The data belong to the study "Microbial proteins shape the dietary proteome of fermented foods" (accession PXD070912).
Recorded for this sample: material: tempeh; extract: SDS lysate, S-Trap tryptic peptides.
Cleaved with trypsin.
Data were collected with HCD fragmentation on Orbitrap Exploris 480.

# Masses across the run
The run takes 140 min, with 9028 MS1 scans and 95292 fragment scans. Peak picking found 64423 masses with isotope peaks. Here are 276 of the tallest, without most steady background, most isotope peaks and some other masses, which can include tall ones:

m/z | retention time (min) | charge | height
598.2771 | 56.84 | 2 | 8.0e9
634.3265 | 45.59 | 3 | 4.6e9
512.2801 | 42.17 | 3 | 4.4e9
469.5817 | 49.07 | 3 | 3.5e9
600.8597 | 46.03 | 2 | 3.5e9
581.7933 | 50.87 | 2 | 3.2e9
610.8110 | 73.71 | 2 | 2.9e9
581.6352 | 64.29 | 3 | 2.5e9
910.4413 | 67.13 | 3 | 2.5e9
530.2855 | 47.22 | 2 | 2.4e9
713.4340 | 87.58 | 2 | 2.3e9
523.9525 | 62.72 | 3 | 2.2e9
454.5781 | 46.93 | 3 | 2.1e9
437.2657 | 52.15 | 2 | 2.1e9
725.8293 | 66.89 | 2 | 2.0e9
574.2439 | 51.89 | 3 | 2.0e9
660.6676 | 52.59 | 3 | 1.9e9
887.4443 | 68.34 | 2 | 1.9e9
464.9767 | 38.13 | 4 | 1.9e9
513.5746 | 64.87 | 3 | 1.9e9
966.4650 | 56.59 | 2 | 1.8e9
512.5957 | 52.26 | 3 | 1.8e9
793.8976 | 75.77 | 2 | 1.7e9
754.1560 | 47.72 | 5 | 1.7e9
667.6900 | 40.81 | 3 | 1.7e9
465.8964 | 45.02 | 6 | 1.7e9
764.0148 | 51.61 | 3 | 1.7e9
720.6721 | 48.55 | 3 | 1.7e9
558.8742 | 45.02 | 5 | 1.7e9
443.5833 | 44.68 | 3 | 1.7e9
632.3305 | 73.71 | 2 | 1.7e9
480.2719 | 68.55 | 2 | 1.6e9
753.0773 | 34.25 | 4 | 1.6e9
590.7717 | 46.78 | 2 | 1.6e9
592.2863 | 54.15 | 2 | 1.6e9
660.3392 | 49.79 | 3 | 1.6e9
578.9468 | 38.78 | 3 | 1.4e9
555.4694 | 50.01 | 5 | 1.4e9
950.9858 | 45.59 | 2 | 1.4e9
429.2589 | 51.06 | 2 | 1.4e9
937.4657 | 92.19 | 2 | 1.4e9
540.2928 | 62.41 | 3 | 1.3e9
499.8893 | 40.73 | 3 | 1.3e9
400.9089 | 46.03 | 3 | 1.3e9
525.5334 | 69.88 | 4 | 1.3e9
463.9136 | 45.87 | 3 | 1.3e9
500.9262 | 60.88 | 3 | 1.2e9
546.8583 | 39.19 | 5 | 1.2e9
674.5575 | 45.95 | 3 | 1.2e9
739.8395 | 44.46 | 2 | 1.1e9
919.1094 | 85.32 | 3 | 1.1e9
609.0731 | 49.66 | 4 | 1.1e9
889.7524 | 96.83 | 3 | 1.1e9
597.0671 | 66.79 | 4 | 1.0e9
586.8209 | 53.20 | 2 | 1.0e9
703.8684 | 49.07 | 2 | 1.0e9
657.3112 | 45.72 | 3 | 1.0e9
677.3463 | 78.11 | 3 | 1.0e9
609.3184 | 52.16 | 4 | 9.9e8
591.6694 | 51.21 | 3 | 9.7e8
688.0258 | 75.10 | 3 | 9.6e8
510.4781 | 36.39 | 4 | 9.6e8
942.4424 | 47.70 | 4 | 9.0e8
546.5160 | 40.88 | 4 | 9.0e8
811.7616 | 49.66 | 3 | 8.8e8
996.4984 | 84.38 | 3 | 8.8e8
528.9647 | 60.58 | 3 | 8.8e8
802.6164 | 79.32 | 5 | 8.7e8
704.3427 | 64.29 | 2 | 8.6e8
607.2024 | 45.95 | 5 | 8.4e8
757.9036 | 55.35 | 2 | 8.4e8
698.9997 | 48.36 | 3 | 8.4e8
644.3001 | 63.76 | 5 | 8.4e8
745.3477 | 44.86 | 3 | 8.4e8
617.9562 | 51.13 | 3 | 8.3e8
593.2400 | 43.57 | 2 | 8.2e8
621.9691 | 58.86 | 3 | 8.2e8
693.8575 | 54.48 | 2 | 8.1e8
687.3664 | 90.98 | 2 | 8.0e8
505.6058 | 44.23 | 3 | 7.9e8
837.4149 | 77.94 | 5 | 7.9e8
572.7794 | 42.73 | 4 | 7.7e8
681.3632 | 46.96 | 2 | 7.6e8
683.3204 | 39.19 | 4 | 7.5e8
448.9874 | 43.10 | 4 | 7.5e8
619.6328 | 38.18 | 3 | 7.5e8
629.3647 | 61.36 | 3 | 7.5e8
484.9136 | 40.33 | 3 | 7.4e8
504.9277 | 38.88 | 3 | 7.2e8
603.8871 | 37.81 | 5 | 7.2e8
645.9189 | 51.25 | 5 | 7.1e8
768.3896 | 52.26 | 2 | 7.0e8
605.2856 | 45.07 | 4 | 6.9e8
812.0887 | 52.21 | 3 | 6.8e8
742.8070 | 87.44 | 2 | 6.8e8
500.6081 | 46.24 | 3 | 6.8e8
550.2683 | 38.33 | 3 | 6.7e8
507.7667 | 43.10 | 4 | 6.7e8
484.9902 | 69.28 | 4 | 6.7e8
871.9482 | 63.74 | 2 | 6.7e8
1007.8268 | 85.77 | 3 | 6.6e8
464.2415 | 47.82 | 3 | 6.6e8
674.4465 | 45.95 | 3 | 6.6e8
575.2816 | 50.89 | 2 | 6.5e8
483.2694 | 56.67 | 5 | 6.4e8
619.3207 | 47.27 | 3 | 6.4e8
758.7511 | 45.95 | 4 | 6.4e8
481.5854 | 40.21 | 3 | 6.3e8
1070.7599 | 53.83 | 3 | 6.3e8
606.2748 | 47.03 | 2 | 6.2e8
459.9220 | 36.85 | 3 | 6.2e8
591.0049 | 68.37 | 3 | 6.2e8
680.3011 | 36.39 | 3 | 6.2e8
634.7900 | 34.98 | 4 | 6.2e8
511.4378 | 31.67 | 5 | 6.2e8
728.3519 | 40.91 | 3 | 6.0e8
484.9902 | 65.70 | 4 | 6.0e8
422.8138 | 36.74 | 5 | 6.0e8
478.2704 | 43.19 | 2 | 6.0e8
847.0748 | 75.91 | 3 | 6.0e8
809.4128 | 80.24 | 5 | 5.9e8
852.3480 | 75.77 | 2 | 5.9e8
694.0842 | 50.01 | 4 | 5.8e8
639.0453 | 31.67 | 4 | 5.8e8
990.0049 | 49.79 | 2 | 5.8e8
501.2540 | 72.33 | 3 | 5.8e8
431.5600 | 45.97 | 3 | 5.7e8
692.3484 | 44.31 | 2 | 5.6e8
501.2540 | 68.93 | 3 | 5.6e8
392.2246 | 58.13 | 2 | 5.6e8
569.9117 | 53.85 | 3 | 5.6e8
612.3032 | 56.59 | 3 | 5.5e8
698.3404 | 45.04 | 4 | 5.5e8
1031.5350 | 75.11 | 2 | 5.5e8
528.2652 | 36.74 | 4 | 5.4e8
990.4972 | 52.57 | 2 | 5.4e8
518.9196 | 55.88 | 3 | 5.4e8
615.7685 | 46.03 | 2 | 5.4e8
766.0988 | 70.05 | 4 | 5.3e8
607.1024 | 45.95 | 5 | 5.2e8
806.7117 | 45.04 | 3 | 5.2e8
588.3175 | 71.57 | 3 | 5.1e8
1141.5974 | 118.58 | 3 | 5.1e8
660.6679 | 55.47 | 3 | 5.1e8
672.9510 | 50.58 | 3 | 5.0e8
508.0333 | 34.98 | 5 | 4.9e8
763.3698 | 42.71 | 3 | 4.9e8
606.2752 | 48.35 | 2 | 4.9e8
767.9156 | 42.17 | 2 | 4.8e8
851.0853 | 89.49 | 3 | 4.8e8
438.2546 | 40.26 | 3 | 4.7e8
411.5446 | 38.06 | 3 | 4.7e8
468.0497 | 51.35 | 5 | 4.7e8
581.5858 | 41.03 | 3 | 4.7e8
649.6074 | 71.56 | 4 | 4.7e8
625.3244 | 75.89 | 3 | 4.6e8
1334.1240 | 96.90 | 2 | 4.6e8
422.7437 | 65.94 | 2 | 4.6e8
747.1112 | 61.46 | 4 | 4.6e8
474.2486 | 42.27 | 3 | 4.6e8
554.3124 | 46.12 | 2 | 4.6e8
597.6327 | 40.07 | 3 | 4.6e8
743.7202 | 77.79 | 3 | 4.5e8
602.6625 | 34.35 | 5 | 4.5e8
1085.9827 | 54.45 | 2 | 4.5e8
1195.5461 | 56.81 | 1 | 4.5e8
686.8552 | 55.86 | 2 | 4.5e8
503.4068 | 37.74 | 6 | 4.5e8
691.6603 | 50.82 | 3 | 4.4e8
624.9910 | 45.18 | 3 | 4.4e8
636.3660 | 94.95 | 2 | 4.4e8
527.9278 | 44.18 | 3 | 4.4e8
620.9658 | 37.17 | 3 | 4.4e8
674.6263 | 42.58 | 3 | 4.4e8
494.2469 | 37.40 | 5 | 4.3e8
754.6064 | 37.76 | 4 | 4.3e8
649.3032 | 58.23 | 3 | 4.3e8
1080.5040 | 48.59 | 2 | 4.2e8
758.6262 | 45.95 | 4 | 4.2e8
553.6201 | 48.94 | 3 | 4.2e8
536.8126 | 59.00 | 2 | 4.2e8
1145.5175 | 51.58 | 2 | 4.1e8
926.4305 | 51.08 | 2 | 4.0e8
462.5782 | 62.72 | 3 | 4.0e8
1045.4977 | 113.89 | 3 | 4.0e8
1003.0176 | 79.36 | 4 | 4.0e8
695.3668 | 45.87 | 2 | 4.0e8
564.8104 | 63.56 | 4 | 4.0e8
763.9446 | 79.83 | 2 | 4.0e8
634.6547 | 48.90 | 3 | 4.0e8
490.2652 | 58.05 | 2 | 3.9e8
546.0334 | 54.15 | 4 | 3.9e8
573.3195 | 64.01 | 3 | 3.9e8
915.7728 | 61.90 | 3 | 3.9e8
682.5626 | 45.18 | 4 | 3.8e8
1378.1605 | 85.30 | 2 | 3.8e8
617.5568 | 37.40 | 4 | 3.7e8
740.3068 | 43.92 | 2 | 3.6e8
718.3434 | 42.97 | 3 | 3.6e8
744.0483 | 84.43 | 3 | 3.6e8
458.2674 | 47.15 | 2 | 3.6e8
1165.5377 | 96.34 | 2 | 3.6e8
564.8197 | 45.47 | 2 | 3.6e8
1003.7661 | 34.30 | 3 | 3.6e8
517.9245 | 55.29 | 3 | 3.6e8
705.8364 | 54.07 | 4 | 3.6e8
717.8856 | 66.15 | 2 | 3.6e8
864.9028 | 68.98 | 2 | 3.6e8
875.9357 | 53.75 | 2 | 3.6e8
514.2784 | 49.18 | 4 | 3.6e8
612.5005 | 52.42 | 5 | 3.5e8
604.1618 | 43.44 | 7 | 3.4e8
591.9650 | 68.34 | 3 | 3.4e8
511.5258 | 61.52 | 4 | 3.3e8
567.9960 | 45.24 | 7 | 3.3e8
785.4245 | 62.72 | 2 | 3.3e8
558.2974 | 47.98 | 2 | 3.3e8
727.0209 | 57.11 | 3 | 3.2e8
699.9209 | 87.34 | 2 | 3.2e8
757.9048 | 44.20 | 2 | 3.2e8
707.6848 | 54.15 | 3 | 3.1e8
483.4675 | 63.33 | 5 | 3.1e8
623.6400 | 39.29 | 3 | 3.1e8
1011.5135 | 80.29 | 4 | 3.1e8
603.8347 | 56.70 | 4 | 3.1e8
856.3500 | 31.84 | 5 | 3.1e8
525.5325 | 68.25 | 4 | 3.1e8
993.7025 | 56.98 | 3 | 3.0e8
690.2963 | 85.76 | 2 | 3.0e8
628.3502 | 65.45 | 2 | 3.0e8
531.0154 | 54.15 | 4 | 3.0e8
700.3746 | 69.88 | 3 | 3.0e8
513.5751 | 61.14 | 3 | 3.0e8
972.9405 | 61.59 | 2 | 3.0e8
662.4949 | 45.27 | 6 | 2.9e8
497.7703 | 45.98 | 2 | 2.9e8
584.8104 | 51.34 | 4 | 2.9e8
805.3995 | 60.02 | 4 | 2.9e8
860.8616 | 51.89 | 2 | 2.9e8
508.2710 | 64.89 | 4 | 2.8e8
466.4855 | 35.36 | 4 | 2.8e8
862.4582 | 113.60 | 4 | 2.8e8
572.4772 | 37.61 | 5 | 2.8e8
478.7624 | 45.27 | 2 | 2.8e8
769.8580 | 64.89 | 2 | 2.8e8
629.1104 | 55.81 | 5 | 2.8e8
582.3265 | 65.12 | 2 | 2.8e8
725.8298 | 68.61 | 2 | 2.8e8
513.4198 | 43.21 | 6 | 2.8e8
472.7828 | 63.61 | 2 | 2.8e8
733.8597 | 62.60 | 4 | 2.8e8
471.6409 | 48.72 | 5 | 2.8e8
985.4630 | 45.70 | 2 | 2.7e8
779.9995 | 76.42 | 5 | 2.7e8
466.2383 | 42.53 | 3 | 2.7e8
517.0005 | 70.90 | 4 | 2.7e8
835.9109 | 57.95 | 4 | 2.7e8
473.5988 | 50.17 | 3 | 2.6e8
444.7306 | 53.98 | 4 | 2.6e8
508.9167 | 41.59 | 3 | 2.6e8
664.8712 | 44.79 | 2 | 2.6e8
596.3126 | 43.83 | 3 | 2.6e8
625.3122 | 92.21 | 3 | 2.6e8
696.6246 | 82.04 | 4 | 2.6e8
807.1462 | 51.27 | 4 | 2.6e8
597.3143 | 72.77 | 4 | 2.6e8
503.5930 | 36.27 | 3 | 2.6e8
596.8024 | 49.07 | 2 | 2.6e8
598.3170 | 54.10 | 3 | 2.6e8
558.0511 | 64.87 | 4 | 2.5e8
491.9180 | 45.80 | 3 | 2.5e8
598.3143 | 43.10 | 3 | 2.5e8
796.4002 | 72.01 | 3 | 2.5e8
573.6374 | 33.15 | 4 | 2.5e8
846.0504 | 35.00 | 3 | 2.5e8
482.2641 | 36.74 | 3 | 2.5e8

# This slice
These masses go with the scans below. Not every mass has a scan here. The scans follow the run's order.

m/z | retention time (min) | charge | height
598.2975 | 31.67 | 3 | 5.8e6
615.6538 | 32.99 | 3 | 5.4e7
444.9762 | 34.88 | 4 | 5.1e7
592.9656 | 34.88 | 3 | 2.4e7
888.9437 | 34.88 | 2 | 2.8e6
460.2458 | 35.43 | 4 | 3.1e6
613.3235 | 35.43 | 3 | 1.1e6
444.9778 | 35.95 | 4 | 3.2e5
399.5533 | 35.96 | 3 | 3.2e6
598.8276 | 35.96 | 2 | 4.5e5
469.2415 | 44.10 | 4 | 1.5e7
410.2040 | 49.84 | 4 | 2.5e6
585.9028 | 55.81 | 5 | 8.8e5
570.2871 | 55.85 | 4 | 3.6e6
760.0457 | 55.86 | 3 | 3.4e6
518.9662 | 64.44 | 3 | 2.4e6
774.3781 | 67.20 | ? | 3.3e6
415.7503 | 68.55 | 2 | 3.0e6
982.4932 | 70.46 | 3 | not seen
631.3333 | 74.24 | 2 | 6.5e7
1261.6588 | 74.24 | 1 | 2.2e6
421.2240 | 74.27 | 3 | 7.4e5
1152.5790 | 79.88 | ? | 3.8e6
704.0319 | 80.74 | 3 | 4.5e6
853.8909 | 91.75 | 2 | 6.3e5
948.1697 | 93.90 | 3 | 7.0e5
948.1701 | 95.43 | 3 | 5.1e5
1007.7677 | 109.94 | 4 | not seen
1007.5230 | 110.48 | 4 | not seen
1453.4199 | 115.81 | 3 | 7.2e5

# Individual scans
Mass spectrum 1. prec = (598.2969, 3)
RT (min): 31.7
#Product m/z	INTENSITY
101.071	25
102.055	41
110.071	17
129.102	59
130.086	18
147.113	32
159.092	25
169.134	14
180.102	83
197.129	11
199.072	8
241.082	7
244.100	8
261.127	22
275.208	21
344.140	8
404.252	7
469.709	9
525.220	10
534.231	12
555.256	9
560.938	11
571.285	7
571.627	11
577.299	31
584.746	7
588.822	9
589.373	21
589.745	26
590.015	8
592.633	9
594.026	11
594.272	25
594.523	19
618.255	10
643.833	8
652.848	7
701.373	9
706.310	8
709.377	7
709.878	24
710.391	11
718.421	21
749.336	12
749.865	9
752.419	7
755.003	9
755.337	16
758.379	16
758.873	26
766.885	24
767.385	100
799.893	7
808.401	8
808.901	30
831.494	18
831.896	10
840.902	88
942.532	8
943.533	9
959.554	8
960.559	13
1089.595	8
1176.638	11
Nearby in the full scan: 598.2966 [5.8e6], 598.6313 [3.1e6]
Peak assignments:
101.071  Q immonium
102.055  E immonium
129.102  y1-H2O
130.086  y1-NH3
147.113  y1
197.129  b2-CH4SO
261.127  b2
275.208  y2
404.252  y3
589.373  y5
592.633  prec-NH3+++
618.255  b5
643.833  y11-NH3++
701.373  y6-NH3
709.377  y12++
718.421  y6
758.379  y13-NH3++
766.885  y13++
831.494  y7
831.896  y14-NH3++
942.532  y8-NH3
943.533  y8-NH3 13C
959.554  y8
Proposed peptide: IM(ox)DNQSEQLEGKEKK (secure)

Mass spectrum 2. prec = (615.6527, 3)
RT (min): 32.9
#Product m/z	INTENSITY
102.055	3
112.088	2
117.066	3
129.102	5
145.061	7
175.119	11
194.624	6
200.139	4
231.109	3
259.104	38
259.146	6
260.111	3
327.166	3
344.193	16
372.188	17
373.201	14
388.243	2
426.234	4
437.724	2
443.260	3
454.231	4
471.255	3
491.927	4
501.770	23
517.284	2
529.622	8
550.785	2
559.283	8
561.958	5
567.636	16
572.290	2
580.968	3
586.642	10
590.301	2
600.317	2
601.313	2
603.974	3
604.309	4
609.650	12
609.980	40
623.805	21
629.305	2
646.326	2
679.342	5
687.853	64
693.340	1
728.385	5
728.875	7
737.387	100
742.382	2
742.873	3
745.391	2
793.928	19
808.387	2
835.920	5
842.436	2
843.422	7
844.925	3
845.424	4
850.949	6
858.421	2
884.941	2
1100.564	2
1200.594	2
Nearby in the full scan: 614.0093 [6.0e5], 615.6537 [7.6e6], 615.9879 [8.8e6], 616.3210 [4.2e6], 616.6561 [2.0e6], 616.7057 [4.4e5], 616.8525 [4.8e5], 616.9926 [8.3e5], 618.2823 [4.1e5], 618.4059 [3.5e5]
Peak assignments: none
Proposed peptide: unidentified

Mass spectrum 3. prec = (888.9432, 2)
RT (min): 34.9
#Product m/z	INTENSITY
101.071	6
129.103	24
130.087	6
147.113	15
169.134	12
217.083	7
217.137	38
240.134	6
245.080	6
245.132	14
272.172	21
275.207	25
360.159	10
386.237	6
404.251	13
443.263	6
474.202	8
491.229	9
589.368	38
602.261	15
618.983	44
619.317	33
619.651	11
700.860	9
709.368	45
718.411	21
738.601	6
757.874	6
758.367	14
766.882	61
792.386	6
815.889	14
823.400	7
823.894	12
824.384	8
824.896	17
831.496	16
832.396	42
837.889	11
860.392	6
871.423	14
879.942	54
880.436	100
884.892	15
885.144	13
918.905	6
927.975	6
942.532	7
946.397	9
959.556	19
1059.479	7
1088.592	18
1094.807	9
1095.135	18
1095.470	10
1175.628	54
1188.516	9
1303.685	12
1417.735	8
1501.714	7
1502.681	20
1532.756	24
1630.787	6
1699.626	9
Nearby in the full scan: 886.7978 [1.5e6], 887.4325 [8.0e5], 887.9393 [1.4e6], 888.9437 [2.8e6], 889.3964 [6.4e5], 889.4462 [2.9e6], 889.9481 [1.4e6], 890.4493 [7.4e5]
Relative to scan 1, this peptide measures about 16.00 Da lighter. Recurring here: that scan's y2, y3, y5, y6, y7, y8, y12++ and y13++. Shifted by that mass: scan 1's b2 to 245.132, b5 to 602.261.
Peak assignments:
101.071  Q immonium
129.103  y1-H2O
130.087  y1-NH3
147.113  y1
217.083  int SE
217.137  a2
245.132  b2
275.207  y2
360.159  b3
386.237  y3-H2O
404.251  y3
443.263  int GKEK
474.202  b4
589.368  y5
602.261  b5
700.860  y12-NH3++
709.368  y12++
718.411  y6
757.874  y13-H2O++
758.367  y13-NH3++
766.882  y13++
815.889  b14++
823.400  y14-H2O++
823.894  y14-NH3++
831.496  y7
832.396  y14++
879.942  prec-H2O++
880.436  prec-NH3++
942.532  y8-NH3
946.397  b8
959.556  y8
1059.479  b9
1088.592  y9
1175.628  y10
1188.516  b10
1303.685  y11
1417.735  y12
1502.681  b13
1532.756  y13
1630.787  b14
Proposed peptide: IMDNQSEQLEGKEKK (secure)

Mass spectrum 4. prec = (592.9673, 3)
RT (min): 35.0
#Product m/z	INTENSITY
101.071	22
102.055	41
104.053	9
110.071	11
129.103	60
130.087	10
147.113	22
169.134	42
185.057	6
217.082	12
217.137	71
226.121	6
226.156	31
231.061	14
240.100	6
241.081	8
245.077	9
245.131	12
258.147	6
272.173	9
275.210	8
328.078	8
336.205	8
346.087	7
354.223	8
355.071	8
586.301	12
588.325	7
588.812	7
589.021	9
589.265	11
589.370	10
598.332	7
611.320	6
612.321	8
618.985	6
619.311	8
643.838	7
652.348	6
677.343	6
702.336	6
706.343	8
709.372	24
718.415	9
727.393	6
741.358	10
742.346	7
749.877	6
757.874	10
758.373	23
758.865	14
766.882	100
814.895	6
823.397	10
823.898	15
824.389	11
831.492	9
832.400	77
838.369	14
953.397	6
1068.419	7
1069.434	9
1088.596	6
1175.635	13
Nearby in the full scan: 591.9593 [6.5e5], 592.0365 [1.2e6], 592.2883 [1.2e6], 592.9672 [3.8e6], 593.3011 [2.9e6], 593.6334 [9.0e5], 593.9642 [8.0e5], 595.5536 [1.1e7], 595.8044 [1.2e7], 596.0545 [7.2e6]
The same neutral mass as scan 3, in a different charge state and at about the same time. Recurring here: that scan's y5, y6, y7, y9, y10, y12++, y13++ and y14++.
Peak assignments:
101.071  Q immonium
102.055  E immonium
104.053  M immonium
129.103  y1-H2O
130.087  y1-NH3
147.113  y1
217.082  int SE
217.137  a2
245.131  b2
258.147  int KE
275.210  y2
588.325  y10++
589.370  y5
643.838  y11-NH3++
652.348  y11++
709.372  y12++
718.415  y6
757.874  y13-H2O++
758.373  y13-NH3++
766.882  y13++
823.397  y14-H2O++
823.898  y14-NH3++
831.492  y7
832.400  y14++
1088.596  y9
1175.635  y10
Proposed peptide: IMDNQSEQLEGKEKK (secure)

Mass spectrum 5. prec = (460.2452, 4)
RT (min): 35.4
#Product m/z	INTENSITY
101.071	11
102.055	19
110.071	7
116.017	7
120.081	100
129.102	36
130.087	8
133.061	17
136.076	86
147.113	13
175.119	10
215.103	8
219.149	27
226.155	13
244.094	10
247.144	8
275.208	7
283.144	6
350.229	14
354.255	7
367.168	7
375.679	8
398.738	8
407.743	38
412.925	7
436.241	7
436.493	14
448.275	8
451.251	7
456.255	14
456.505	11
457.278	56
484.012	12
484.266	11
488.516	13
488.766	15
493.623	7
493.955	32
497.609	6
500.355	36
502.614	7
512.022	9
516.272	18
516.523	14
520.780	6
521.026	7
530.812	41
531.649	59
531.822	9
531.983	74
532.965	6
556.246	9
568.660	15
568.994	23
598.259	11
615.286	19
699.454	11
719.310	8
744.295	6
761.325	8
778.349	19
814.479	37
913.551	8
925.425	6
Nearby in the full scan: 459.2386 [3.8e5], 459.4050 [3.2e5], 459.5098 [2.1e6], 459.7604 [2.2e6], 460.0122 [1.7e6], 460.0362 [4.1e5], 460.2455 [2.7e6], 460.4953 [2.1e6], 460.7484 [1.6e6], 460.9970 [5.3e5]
Peak assignments:
101.071  Q immonium
102.055  E immonium
120.081  F immonium
129.102  y1-H2O
130.087  y1-NH3
136.076  Y immonium
147.113  y1
215.103  int VD
219.149  int FV-CO
226.155  int PK
247.144  int FV
275.208  y2
350.229  y6++
398.738  y7-H2O++
407.743  y7++
448.275  y8-H2O++
457.278  y8++
500.355  y4
530.812  y9++
598.259  b5-NH3
615.286  b5
699.454  y6
761.325  b6-NH3
778.349  b6
814.479  y7
913.551  y8
925.425  b7
Proposed peptide: NQRESYFVDAQPKKK (secure)

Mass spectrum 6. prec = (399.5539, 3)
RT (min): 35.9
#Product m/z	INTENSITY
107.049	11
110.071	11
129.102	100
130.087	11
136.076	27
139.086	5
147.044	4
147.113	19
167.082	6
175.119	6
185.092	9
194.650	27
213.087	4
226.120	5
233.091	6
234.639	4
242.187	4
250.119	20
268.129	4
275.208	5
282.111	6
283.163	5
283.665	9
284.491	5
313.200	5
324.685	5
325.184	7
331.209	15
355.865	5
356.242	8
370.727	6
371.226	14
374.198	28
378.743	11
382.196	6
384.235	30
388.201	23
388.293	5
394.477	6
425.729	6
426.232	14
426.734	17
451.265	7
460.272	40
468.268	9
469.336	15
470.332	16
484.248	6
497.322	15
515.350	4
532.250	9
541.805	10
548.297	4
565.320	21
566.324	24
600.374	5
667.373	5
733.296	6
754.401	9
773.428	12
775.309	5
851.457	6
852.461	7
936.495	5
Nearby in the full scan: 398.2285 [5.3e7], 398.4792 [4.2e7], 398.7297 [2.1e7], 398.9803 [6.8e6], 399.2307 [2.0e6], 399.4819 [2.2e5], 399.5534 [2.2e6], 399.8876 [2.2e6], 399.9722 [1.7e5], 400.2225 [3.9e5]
Peak assignments:
129.102  y1-H2O
130.087  y1-NH3
136.076  Y immonium
147.113  y1
194.650  y3++
250.119  a2
275.208  y2
378.743  y6++
388.293  y3
451.265  y7-H2O++
460.272  y7++
532.250  int YRPD
541.805  y8++
600.374  y5
Proposed peptide: NYYRPDLKK (secure)
Probable second peptide in the scan: RGVAIKDPSTPHGVR/4 at m/z 398.23, with y1 175.119, b3 313.200, y3 331.209, b4 384.235, y4 468.268, b5 497.322, y5 565.320

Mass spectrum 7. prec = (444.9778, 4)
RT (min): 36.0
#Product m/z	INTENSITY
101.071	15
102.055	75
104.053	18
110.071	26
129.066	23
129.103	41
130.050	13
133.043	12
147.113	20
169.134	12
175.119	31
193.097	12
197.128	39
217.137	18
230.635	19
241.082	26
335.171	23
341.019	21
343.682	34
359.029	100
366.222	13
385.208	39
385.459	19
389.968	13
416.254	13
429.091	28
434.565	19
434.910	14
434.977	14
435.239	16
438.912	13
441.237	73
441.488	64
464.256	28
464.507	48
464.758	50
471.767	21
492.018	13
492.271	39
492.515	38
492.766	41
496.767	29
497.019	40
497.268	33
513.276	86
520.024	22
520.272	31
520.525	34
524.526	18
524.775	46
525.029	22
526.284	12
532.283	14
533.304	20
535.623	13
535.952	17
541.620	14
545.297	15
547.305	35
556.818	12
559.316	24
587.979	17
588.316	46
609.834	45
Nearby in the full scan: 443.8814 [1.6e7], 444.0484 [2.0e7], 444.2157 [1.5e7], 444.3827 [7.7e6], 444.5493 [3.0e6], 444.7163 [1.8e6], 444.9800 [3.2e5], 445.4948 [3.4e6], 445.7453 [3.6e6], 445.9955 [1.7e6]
Peak assignments:
101.071  Q immonium
102.055  E immonium
104.053  M immonium
129.103  y1-H2O
147.113  y1
197.128  y5+++
217.137  a2
416.254  y7++
435.239  y11+++
471.767  y8-NH3++
588.316  y10++
Proposed peptide: IMDNQSEQLEGKEKK (probable)

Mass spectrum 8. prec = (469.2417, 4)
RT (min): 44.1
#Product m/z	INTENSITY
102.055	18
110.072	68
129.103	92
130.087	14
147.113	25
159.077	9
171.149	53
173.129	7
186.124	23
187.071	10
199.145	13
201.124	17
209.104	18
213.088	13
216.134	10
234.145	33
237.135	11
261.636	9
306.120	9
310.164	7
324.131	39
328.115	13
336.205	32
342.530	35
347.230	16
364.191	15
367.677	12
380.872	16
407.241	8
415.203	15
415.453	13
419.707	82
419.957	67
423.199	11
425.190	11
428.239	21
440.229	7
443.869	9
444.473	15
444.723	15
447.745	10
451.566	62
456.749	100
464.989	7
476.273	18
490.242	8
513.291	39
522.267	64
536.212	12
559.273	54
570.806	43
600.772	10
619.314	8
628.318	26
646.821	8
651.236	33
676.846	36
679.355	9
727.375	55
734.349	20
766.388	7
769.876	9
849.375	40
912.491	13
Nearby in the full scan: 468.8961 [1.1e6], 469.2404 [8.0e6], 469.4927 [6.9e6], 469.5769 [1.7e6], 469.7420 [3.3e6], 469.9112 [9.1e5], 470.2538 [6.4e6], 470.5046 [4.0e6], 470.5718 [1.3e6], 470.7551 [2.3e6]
Peak assignments:
102.055  E immonium
110.072  H immonium
129.103  y1-H2O
130.087  y1-NH3
147.113  y1
159.077  int AD-CO
171.149  a2
173.129  int LS-CO
186.124  int GK
187.071  int AD
199.145  b2
201.124  int LS
209.104  int HA
213.088  int DP
216.134  y2-H2O
234.145  y2
237.135  int VH
261.636  b5++
310.164  b6++
324.131  int HAD
328.115  int DPD
336.205  b3
342.530  y10+++
347.230  y3
364.191  y7++
367.677  b7++
380.872  y11+++
407.241  b4
419.707  y16++++
419.957  y16++++ 13C
423.199  int VHAD
425.190  b8++
428.239  y8++
444.473  y17++++
444.723  y17++++ 13C
447.745  y9-H2O++
451.566  y13+++
456.749  y9++
464.989  prec-NH3++++
476.273  y4
513.291  y10++
522.267  b5
559.273  y16+++
570.806  y11++
628.318  y12++
676.846  y13++
727.375  y7
734.349  b7
769.876  y15++
849.375  b8
912.491  y9
Proposed peptide: VVHADPDDLGKGGHELSK (secure)

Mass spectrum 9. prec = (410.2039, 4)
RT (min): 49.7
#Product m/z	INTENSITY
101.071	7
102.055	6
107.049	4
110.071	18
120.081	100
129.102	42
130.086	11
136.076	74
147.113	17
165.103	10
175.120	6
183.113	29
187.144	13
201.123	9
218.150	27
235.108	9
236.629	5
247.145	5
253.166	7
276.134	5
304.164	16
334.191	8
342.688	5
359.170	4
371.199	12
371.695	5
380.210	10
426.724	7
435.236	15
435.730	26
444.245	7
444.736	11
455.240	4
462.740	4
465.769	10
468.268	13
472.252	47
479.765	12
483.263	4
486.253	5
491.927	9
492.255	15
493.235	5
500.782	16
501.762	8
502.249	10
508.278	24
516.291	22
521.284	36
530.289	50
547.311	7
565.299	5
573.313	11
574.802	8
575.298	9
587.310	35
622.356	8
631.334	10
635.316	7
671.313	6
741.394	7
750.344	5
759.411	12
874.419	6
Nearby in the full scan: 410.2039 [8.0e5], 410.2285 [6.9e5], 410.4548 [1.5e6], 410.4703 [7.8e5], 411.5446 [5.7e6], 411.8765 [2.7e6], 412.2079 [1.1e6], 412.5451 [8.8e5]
Peak assignments:
120.081  F immonium
175.120  y1
236.629  b4++
359.170  b3
371.199  b7-H2O++
371.695  b7-NH3++
380.210  b7++
472.252  b4
502.249  b9-H2O++
741.394  b7-H2O
759.411  b7
874.419  b8
Proposed peptide: SDRISVTDFGGVGDGR (uncertain) or SLTVTAYC(cam)YAPTYK (outside chance)
Different peptides fit this precursor.

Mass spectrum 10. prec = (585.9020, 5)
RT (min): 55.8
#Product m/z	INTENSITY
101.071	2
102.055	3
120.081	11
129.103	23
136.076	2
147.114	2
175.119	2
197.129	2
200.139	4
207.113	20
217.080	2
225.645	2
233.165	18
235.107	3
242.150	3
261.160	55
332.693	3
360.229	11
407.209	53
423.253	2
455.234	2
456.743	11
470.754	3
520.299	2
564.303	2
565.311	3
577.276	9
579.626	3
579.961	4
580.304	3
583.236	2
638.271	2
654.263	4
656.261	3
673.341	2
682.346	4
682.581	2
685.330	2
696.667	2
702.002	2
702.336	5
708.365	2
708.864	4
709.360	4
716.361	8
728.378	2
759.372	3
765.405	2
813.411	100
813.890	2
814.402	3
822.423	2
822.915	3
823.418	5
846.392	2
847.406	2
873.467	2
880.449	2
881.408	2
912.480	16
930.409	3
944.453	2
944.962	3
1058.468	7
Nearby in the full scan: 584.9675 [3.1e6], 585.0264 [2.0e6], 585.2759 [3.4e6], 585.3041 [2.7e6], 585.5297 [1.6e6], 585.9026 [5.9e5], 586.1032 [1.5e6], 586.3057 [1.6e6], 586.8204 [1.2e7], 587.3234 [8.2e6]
Peak assignments:
102.055  E immonium
120.081  F immonium
175.119  y1
200.139  b2
225.645  y3++
332.693  y5++
455.234  b12+++
565.311  y4
673.341  b12-H2O++
682.346  b12++
708.864  b13-H2O++
709.360  b13-H2O++ 13C
716.361  b20+++
759.372  b7-NH3
822.423  y22+++
880.449  y7
Proposed peptide: AKNFVSEKVNDMAKPEASVTDVDFKR (probable)

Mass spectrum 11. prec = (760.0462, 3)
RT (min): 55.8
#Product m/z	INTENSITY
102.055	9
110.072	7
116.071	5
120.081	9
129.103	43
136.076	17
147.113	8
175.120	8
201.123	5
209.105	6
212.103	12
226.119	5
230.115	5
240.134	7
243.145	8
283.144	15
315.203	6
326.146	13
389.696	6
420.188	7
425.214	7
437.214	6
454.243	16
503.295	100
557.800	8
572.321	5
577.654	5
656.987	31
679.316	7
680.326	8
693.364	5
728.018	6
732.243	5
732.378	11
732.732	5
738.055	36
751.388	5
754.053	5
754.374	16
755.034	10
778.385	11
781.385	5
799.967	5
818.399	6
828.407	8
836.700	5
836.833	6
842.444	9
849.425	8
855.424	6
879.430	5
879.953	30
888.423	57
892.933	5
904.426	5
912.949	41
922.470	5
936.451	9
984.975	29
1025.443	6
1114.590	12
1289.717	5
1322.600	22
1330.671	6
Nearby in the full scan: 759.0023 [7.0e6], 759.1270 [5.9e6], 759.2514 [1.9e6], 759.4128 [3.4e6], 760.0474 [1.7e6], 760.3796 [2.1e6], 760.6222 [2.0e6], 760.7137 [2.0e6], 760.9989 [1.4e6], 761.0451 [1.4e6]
Peak assignments:
102.055  E immonium
110.072  H immonium
129.103  y1-H2O
147.113  y1
209.105  b2
389.696  b8++
425.214  b9++
437.214  b4
557.800  y9++
679.316  b7
754.053  prec-H2O+++
754.374  prec-NH3+++
778.385  b8
849.425  b9
1114.590  y9
1330.671  y11
Proposed peptide: HAVENGAVAVSEPELKEWGQK (probable)

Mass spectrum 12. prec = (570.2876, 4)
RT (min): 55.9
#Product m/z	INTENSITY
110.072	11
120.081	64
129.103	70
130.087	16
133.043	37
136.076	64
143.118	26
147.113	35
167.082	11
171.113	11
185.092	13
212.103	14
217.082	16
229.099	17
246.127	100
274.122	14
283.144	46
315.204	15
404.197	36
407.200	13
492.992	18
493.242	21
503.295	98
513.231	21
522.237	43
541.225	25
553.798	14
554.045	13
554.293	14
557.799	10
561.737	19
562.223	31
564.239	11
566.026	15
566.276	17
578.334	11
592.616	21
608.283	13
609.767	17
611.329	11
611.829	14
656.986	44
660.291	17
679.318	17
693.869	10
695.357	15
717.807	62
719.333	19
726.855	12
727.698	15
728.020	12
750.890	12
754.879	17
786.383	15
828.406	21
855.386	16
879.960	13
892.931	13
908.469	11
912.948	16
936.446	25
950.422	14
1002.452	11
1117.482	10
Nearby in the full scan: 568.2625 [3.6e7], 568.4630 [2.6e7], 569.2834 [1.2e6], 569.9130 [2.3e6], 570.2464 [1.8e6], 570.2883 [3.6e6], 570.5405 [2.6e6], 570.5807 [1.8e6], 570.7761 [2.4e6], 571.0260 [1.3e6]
The same neutral mass as scan 11, in a different charge state and at about the same time. The peaks in common include that scan's b7, y1 and y9++.
Peak assignments:
110.072  H immonium
129.103  y1-H2O
130.087  y1-NH3
147.113  y1
557.799  y9++
608.283  b6
679.318  b7
750.890  y13++
Proposed peptide: HAVENGAVAVSEPELKEWGQK (probable)
Probable second peptide in the scan: C(cam)LDTTDFC(cam)YKPC(cam)K/3 at m/z 569.91, with b2 274.122, y3 404.197, y5 695.357, y6 855.386, y7 1002.452, y8 1117.482

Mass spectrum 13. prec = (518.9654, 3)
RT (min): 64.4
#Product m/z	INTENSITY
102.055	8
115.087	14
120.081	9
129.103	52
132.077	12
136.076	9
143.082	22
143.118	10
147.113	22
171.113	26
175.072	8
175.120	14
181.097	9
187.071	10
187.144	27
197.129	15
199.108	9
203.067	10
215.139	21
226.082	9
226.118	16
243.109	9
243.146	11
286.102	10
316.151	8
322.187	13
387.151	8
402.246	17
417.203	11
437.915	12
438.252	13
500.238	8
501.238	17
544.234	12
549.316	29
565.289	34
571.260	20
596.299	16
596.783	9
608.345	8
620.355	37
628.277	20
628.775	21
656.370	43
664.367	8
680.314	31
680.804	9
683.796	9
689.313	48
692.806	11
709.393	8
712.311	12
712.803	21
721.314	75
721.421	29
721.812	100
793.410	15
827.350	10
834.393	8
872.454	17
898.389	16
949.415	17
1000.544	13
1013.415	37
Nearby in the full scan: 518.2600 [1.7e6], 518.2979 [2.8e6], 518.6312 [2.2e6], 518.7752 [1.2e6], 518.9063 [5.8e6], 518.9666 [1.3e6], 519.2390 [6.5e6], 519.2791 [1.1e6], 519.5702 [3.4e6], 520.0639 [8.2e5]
Peak assignments:
115.087  a2
129.103  y1-H2O
136.076  Y immonium
143.082  b2
147.113  y1
437.915  y12+++
438.252  y12+++ 13C
596.299  y6
656.370  y12++
709.393  y7
872.454  y8
1000.544  y9
Proposed peptide: AAVPTIKYLTGYGAK picked at isotope +2 (probable)

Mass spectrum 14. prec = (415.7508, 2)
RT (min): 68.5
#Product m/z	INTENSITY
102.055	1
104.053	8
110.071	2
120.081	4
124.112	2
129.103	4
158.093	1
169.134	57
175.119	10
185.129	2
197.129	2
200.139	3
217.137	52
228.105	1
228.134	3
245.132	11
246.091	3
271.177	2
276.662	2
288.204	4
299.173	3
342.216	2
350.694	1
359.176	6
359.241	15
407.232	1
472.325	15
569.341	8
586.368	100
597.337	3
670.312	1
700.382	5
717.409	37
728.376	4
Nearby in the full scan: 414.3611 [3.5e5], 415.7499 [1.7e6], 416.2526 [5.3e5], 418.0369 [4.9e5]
Peak assignments:
104.053  M immonium
158.093  y1-NH3
175.119  y1
185.129  int LA
200.139  int NL-CO
217.137  a2
228.134  int NL
245.132  b2
246.091  int MN
271.177  y2-NH3
288.204  y2
299.173  int NLA
342.216  y3-NH3
350.694  y6-NH3++
359.176  b3
359.241  y3
472.325  y4
569.341  y5-NH3
586.368  y5
700.382  y6-NH3
717.409  y6
Proposed peptide: LMNLAIR (secure)

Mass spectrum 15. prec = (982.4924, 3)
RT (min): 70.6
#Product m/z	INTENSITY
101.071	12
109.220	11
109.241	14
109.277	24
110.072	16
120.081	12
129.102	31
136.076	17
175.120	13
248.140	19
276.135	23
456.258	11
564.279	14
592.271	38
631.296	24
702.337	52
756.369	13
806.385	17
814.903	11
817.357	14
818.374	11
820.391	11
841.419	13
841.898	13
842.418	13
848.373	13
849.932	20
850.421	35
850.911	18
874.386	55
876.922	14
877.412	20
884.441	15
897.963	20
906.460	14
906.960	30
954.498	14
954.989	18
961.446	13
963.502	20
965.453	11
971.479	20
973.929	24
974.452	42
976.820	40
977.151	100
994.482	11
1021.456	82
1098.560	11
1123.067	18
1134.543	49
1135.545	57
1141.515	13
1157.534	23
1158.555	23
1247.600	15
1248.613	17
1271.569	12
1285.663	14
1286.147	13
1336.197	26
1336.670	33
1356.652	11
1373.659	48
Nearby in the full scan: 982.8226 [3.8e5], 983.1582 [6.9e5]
Peak assignments:
101.071  a1
120.081  F immonium
136.076  Y immonium
175.120  y1
248.140  a2
276.135  b2
631.296  y5
702.337  y6
817.357  y7
874.386  y8
906.460  b16++
906.960  b16++ 13C
954.498  b17-NH3++
976.820  prec-NH3+++
977.151  prec-NH3+++ 13C
994.482  b8
1021.456  y9
1134.543  y10
1135.545  y10 13C
1157.534  b9
Proposed peptide: QFTTC(cam)LSRYPTSKGAIIFGDAPNNMR (probable)

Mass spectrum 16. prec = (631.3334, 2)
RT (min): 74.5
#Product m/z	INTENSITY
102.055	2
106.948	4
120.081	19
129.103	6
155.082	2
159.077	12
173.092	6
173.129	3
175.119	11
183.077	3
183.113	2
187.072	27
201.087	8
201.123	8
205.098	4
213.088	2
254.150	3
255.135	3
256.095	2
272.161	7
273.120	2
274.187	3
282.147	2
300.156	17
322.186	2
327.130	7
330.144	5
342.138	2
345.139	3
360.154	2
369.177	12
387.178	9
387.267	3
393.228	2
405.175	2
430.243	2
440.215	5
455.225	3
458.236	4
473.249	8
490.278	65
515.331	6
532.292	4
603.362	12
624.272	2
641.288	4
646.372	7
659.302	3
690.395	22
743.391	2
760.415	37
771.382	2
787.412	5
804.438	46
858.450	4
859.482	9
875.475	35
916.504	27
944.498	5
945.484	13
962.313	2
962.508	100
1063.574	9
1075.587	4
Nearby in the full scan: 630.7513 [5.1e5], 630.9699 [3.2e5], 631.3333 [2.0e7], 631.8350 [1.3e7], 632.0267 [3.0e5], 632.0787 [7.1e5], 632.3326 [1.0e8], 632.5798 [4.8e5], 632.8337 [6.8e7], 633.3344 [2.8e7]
Peak assignments:
120.081  F immonium
159.077  a2
173.129  int IS-CO
175.119  y1
183.113  int IS-H2O
187.072  b2
201.123  int IS
272.161  a3
273.120  int SAN
282.147  b3-H2O
300.156  b3
322.186  y2
360.154  int SANS
369.177  b4-H2O
393.228  y3
440.215  b5-H2O
473.249  y4-NH3
490.278  y4
603.362  y5
641.288  b7-H2O
659.302  b7
690.395  y6
787.412  y7-NH3
804.438  y7
858.450  y8-NH3
875.475  y8
944.498  y9-H2O
945.484  y9-NH3
962.508  y9
1075.587  y10
Proposed peptide: DAISANSIPAFR (secure)
Probable second peptide in the scan: EAFGVNMQIVR/2 at m/z 632.33, with b2 201.087, y2 274.187, b4 405.175, y4 515.331, y5 646.372, y6 760.415, y7 859.482, y8 916.504, y9 1063.574

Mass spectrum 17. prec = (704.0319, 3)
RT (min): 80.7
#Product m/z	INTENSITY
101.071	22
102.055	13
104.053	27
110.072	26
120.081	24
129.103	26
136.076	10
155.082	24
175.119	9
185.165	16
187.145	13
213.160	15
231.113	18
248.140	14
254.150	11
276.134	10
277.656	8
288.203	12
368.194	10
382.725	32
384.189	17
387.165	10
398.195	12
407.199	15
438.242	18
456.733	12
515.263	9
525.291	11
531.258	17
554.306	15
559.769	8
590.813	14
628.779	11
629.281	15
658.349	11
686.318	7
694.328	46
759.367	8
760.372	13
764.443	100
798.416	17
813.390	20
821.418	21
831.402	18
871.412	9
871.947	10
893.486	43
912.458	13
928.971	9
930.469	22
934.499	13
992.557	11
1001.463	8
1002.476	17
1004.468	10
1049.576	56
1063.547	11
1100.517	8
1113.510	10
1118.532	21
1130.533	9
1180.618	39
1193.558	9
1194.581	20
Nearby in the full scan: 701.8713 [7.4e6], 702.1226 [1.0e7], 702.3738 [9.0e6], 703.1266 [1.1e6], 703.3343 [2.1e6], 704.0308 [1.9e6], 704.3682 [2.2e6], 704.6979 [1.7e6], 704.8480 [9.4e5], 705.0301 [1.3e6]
Peak assignments:
102.055  E immonium
104.053  M immonium
110.072  H immonium
120.081  F immonium
155.082  b2
175.119  y1
254.150  b3
277.656  y4++
288.203  y2
368.194  b4
382.725  y6++
438.242  y7-H2O++
515.263  b5
525.291  y9++
554.306  y4
590.813  y10++
764.443  y6
798.416  y15++
813.390  b9-H2O
831.402  b9
871.947  y16++
893.486  y7
912.458  b10-H2O
928.971  y17++
930.469  b10
992.557  y8
1049.576  y9
1100.517  b12-H2O
1118.532  b12
1180.618  y10
Proposed peptide: PGVNFGGTTVMGVEPLHELR (secure)

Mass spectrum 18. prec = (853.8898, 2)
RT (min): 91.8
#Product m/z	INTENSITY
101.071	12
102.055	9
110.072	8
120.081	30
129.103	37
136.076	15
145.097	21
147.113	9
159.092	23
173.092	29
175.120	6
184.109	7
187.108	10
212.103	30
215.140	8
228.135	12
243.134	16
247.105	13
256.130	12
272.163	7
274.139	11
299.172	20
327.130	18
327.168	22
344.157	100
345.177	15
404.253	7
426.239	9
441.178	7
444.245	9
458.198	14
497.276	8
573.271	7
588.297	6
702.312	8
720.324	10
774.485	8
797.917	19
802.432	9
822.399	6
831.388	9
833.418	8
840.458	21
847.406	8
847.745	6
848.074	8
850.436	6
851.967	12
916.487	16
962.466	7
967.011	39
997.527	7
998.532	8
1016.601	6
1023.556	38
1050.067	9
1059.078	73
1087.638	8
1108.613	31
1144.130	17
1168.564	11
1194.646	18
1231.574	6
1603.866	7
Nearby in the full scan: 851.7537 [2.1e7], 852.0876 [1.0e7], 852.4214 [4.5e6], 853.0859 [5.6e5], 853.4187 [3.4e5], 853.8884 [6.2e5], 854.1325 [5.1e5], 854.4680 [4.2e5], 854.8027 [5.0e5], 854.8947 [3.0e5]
Peak assignments:
102.055  E immonium
120.081  F immonium
159.092  W immonium
215.140  a2
243.134  b2
247.105  y2
327.130  y3-NH3
344.157  y3
441.178  y4-NH3
458.198  y4
702.312  b7-H2O
720.324  b7
833.418  b8
1231.574  b11-H2O
Proposed peptide: IESEGGFIETWNPNN (probable)

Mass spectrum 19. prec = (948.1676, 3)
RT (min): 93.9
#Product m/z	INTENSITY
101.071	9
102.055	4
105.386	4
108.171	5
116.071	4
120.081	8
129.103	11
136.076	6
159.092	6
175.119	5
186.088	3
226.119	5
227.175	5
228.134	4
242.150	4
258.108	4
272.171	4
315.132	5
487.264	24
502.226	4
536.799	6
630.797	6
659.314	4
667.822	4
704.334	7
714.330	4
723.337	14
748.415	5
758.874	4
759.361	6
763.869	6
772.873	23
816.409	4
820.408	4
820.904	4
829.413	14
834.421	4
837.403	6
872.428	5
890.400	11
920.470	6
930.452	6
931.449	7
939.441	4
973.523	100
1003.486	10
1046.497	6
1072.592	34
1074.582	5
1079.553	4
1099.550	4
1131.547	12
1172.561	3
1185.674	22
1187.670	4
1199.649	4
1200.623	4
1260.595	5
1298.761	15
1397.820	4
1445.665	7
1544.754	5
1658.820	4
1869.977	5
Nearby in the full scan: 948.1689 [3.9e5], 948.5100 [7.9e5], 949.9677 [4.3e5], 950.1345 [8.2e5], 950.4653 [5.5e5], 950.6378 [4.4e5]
Peak assignments:
101.071  Q immonium
102.055  E immonium
120.081  F immonium
175.119  y1
186.088  int GQ
226.119  int PQ
227.175  int LI
228.134  int QV
242.150  int LQ
258.108  int QE
315.132  int QEG
487.264  y9++
536.799  y10++
630.797  b11++
659.314  b12++
704.334  b6
714.330  b13-H2O++
723.337  b13++
748.415  y7
763.869  b14-H2O++
772.873  b14++
820.408  b15-H2O++
820.904  b15-NH3++
829.413  b15++
890.400  b8
973.523  y9
1003.486  b9
1072.592  y10
1131.547  b10
1185.674  y11
1260.595  b11
1298.761  y12
1397.820  y13
1445.665  b13
1544.754  b14
1869.977  b17
Proposed peptide: GERVFDGELQEGQVLIVPQNFAVAAR (secure)

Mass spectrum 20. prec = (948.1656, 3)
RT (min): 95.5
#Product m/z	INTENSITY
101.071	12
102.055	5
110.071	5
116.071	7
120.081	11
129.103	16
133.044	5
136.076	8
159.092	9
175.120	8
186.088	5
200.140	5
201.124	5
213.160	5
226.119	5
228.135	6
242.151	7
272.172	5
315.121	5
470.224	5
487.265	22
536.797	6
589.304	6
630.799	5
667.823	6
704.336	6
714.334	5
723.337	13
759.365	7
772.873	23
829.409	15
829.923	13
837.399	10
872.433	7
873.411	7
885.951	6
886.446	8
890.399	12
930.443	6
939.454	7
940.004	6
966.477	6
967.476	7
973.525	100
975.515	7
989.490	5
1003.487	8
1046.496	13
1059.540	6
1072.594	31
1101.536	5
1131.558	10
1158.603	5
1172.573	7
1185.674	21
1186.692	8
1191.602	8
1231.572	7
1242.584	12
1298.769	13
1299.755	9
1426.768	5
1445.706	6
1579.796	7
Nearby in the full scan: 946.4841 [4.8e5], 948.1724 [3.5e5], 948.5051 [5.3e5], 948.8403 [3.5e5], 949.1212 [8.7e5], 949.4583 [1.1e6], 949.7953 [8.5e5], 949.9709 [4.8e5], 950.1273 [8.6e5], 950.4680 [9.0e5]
The same precursor as scan 19, but 2 min later. The peaks in common include scan 19's b15++, y1, y9, y9++, y10, y10++, y11 and y12.
Peak assignments:
101.071  Q immonium
102.055  E immonium
120.081  F immonium
175.120  y1
186.088  int GQ
200.140  int QV-CO
213.160  int VL
226.119  int PQ
228.135  int QV
242.151  int LQ
487.265  y9++
536.797  y10++
589.304  b5
630.799  b11++
704.336  b6
714.334  b13-H2O++
723.337  b13++
772.873  b14++
829.409  b15++
885.951  b16++
886.446  b16++ 13C
890.399  b8
973.525  y9
975.515  b18-NH3++
1003.487  b9
1072.594  y10
1131.558  b10
1185.674  y11
1242.584  b11-H2O
1298.769  y12
Proposed peptide: GERVFDGELQEGQVLIVPQNFAVAAR (probable)

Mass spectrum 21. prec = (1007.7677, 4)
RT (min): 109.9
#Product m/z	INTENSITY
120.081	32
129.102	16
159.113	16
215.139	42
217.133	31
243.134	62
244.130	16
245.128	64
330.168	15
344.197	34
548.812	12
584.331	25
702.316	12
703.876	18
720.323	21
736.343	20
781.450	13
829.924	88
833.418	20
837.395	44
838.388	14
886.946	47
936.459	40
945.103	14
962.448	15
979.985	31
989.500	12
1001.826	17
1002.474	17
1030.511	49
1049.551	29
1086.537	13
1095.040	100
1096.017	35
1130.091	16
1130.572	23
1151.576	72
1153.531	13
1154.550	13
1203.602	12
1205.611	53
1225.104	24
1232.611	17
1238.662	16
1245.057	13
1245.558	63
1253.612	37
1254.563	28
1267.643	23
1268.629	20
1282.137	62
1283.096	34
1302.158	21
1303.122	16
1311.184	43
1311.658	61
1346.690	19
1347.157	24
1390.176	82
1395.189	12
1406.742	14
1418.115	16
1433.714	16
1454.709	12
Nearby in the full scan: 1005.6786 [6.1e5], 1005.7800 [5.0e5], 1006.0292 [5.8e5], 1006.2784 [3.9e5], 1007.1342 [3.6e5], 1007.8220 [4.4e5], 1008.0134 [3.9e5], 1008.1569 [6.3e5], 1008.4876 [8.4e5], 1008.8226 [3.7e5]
Peak assignments:
120.081  b2-NH3++
129.102  y1-H2O
344.197  y4-H2O
548.812  b10++
584.331  b11++
703.876  y14++
736.343  y8
781.450  b7
837.395  y9
936.459  y10
1049.551  y11
1095.040  y22-H2O++
1130.091  b22++
1203.602  b23++
1267.643  b25++
1302.158  b26-H2O++
1303.122  y26++
1395.189  y28++
1406.742  y14
Proposed peptide: RVPILSDPAFAAPSAVVEHDDAFGASPFLLVTDTGTSAGK picked at isotope +1 (probable)

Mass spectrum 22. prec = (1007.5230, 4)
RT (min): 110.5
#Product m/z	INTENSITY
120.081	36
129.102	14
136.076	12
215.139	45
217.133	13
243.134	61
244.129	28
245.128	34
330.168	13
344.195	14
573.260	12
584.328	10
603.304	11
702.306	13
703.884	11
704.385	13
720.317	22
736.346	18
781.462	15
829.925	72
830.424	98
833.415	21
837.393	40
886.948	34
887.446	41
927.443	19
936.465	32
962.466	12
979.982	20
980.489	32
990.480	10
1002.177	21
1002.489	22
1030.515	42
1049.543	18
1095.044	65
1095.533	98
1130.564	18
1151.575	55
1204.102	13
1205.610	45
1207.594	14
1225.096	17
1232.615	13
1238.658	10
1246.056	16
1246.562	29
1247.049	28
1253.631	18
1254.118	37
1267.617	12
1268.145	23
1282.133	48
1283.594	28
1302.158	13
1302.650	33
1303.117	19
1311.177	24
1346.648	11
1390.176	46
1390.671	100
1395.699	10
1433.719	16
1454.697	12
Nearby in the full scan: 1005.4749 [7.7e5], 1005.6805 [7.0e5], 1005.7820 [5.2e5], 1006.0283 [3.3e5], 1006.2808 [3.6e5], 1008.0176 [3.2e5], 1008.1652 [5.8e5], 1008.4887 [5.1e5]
Peak assignments:
120.081  b2-NH3++
129.102  y1-H2O
344.195  y4-H2O
584.328  b11++
603.304  y7-H2O
703.884  y14++
704.385  y14++ 13C
736.346  y8
781.462  b7
837.393  y9
936.465  y10
1049.543  y11
1095.044  y22-H2O++
1095.533  y22-NH3++
1267.617  b25++
1302.158  b26-H2O++
1302.650  b26-NH3++
1311.177  b26++
1346.648  y27++
Proposed peptide: RVPILSDPAFAAPSAVVEHDDAFGASPFLLVTDTGTSAGK (uncertain)

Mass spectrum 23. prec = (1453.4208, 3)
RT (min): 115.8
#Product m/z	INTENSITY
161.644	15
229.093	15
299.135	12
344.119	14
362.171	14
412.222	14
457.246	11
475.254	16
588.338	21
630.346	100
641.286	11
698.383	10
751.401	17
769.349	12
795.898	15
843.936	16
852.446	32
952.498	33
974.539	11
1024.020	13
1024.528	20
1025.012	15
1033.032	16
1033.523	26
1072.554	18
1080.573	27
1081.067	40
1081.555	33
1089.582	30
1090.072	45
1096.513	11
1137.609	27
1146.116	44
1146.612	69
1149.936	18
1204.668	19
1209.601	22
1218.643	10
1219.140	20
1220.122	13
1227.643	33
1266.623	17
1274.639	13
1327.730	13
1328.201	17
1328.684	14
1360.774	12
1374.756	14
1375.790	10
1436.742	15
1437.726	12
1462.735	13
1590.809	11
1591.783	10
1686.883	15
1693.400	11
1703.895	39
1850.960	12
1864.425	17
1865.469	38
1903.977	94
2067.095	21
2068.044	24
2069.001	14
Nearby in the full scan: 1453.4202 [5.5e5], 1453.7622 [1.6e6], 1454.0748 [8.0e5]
Peak assignments:
229.093  b2
299.135  int PNS
344.119  b3
362.171  int PYT
412.222  int IPNS
475.254  int LPYT
588.338  int PYTLL
630.346  y6
641.286  b6
698.383  int PVQLPY
751.401  int PYTLLY
769.349  b7
795.898  b15++
843.936  b16-NH3++
852.446  b16++
952.498  y18++
1024.020  b19-H2O++
1024.528  b19-NH3++
1025.012  y19-H2O++
1033.032  b19++
1080.573  b20-H2O++
1081.067  b20-NH3++
1081.555  y20-H2O++
1089.582  b20++
1096.513  b10
1137.609  b21-NH3++
1146.116  b21++
1146.612  b21++ 13C
1204.668  y11
1209.601  b11
1218.643  b22-H2O++
1219.140  b22-NH3++
1227.643  b22++
1266.623  b12
1374.756  y13
1462.735  b14
1590.809  b15
1686.883  b16-NH3
1703.895  b16
1864.425  b34++
1903.977  y18
Proposed peptide: NNDPSLQGNRLGPVQLPYTLLYPSSEEGLTFRGIPNSISI picked at isotope +1 (probable)

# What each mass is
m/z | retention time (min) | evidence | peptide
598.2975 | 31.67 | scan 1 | IM(ox)DNQSEQLEGKEKK
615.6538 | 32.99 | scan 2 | unknown
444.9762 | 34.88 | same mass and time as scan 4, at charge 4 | IMDNQSEQLEGKEKK
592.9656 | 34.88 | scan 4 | IMDNQSEQLEGKEKK
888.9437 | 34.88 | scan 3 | IMDNQSEQLEGKEKK
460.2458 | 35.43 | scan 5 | NQRESYFVDAQPKKK
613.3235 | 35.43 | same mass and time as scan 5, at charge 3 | NQRESYFVDAQPKKK
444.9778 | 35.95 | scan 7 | IMDNQSEQLEGKEKK
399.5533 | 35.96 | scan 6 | NYYRPDLKK
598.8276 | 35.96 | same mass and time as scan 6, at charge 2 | NYYRPDLKK
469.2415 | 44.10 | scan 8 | VVHADPDDLGKGGHELSK
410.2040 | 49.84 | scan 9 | SDRISVTDFGGVGDGR (only a guess)
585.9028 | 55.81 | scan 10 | AKNFVSEKVNDMAKPEASVTDVDFKR
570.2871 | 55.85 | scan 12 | HAVENGAVAVSEPELKEWGQK
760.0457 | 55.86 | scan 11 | HAVENGAVAVSEPELKEWGQK
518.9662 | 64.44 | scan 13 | AAVPTIKYLTGYGAK picked at isotope +2
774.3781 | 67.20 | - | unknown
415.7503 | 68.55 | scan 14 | LMNLAIR
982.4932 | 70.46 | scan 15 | QFTTC(cam)LSRYPTSKGAIIFGDAPNNMR
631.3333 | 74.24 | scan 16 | DAISANSIPAFR
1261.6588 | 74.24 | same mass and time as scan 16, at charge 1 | DAISANSIPAFR
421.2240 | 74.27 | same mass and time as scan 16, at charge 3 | DAISANSIPAFR
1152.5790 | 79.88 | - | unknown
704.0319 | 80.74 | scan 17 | PGVNFGGTTVMGVEPLHELR
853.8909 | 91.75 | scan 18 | IESEGGFIETWNPNN
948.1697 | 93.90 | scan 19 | GERVFDGELQEGQVLIVPQNFAVAAR
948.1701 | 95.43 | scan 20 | GERVFDGELQEGQVLIVPQNFAVAAR
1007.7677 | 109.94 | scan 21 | RVPILSDPAFAAPSAVVEHDDAFGASPFLLVTDTGTSAGK picked at isotope +1
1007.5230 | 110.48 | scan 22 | RVPILSDPAFAAPSAVVEHDDAFGASPFLLVTDTGTSAGK (uncertain)
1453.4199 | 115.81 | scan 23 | NNDPSLQGNRLGPVQLPYTLLYPSSEEGLTFRGIPNSISI picked at isotope +1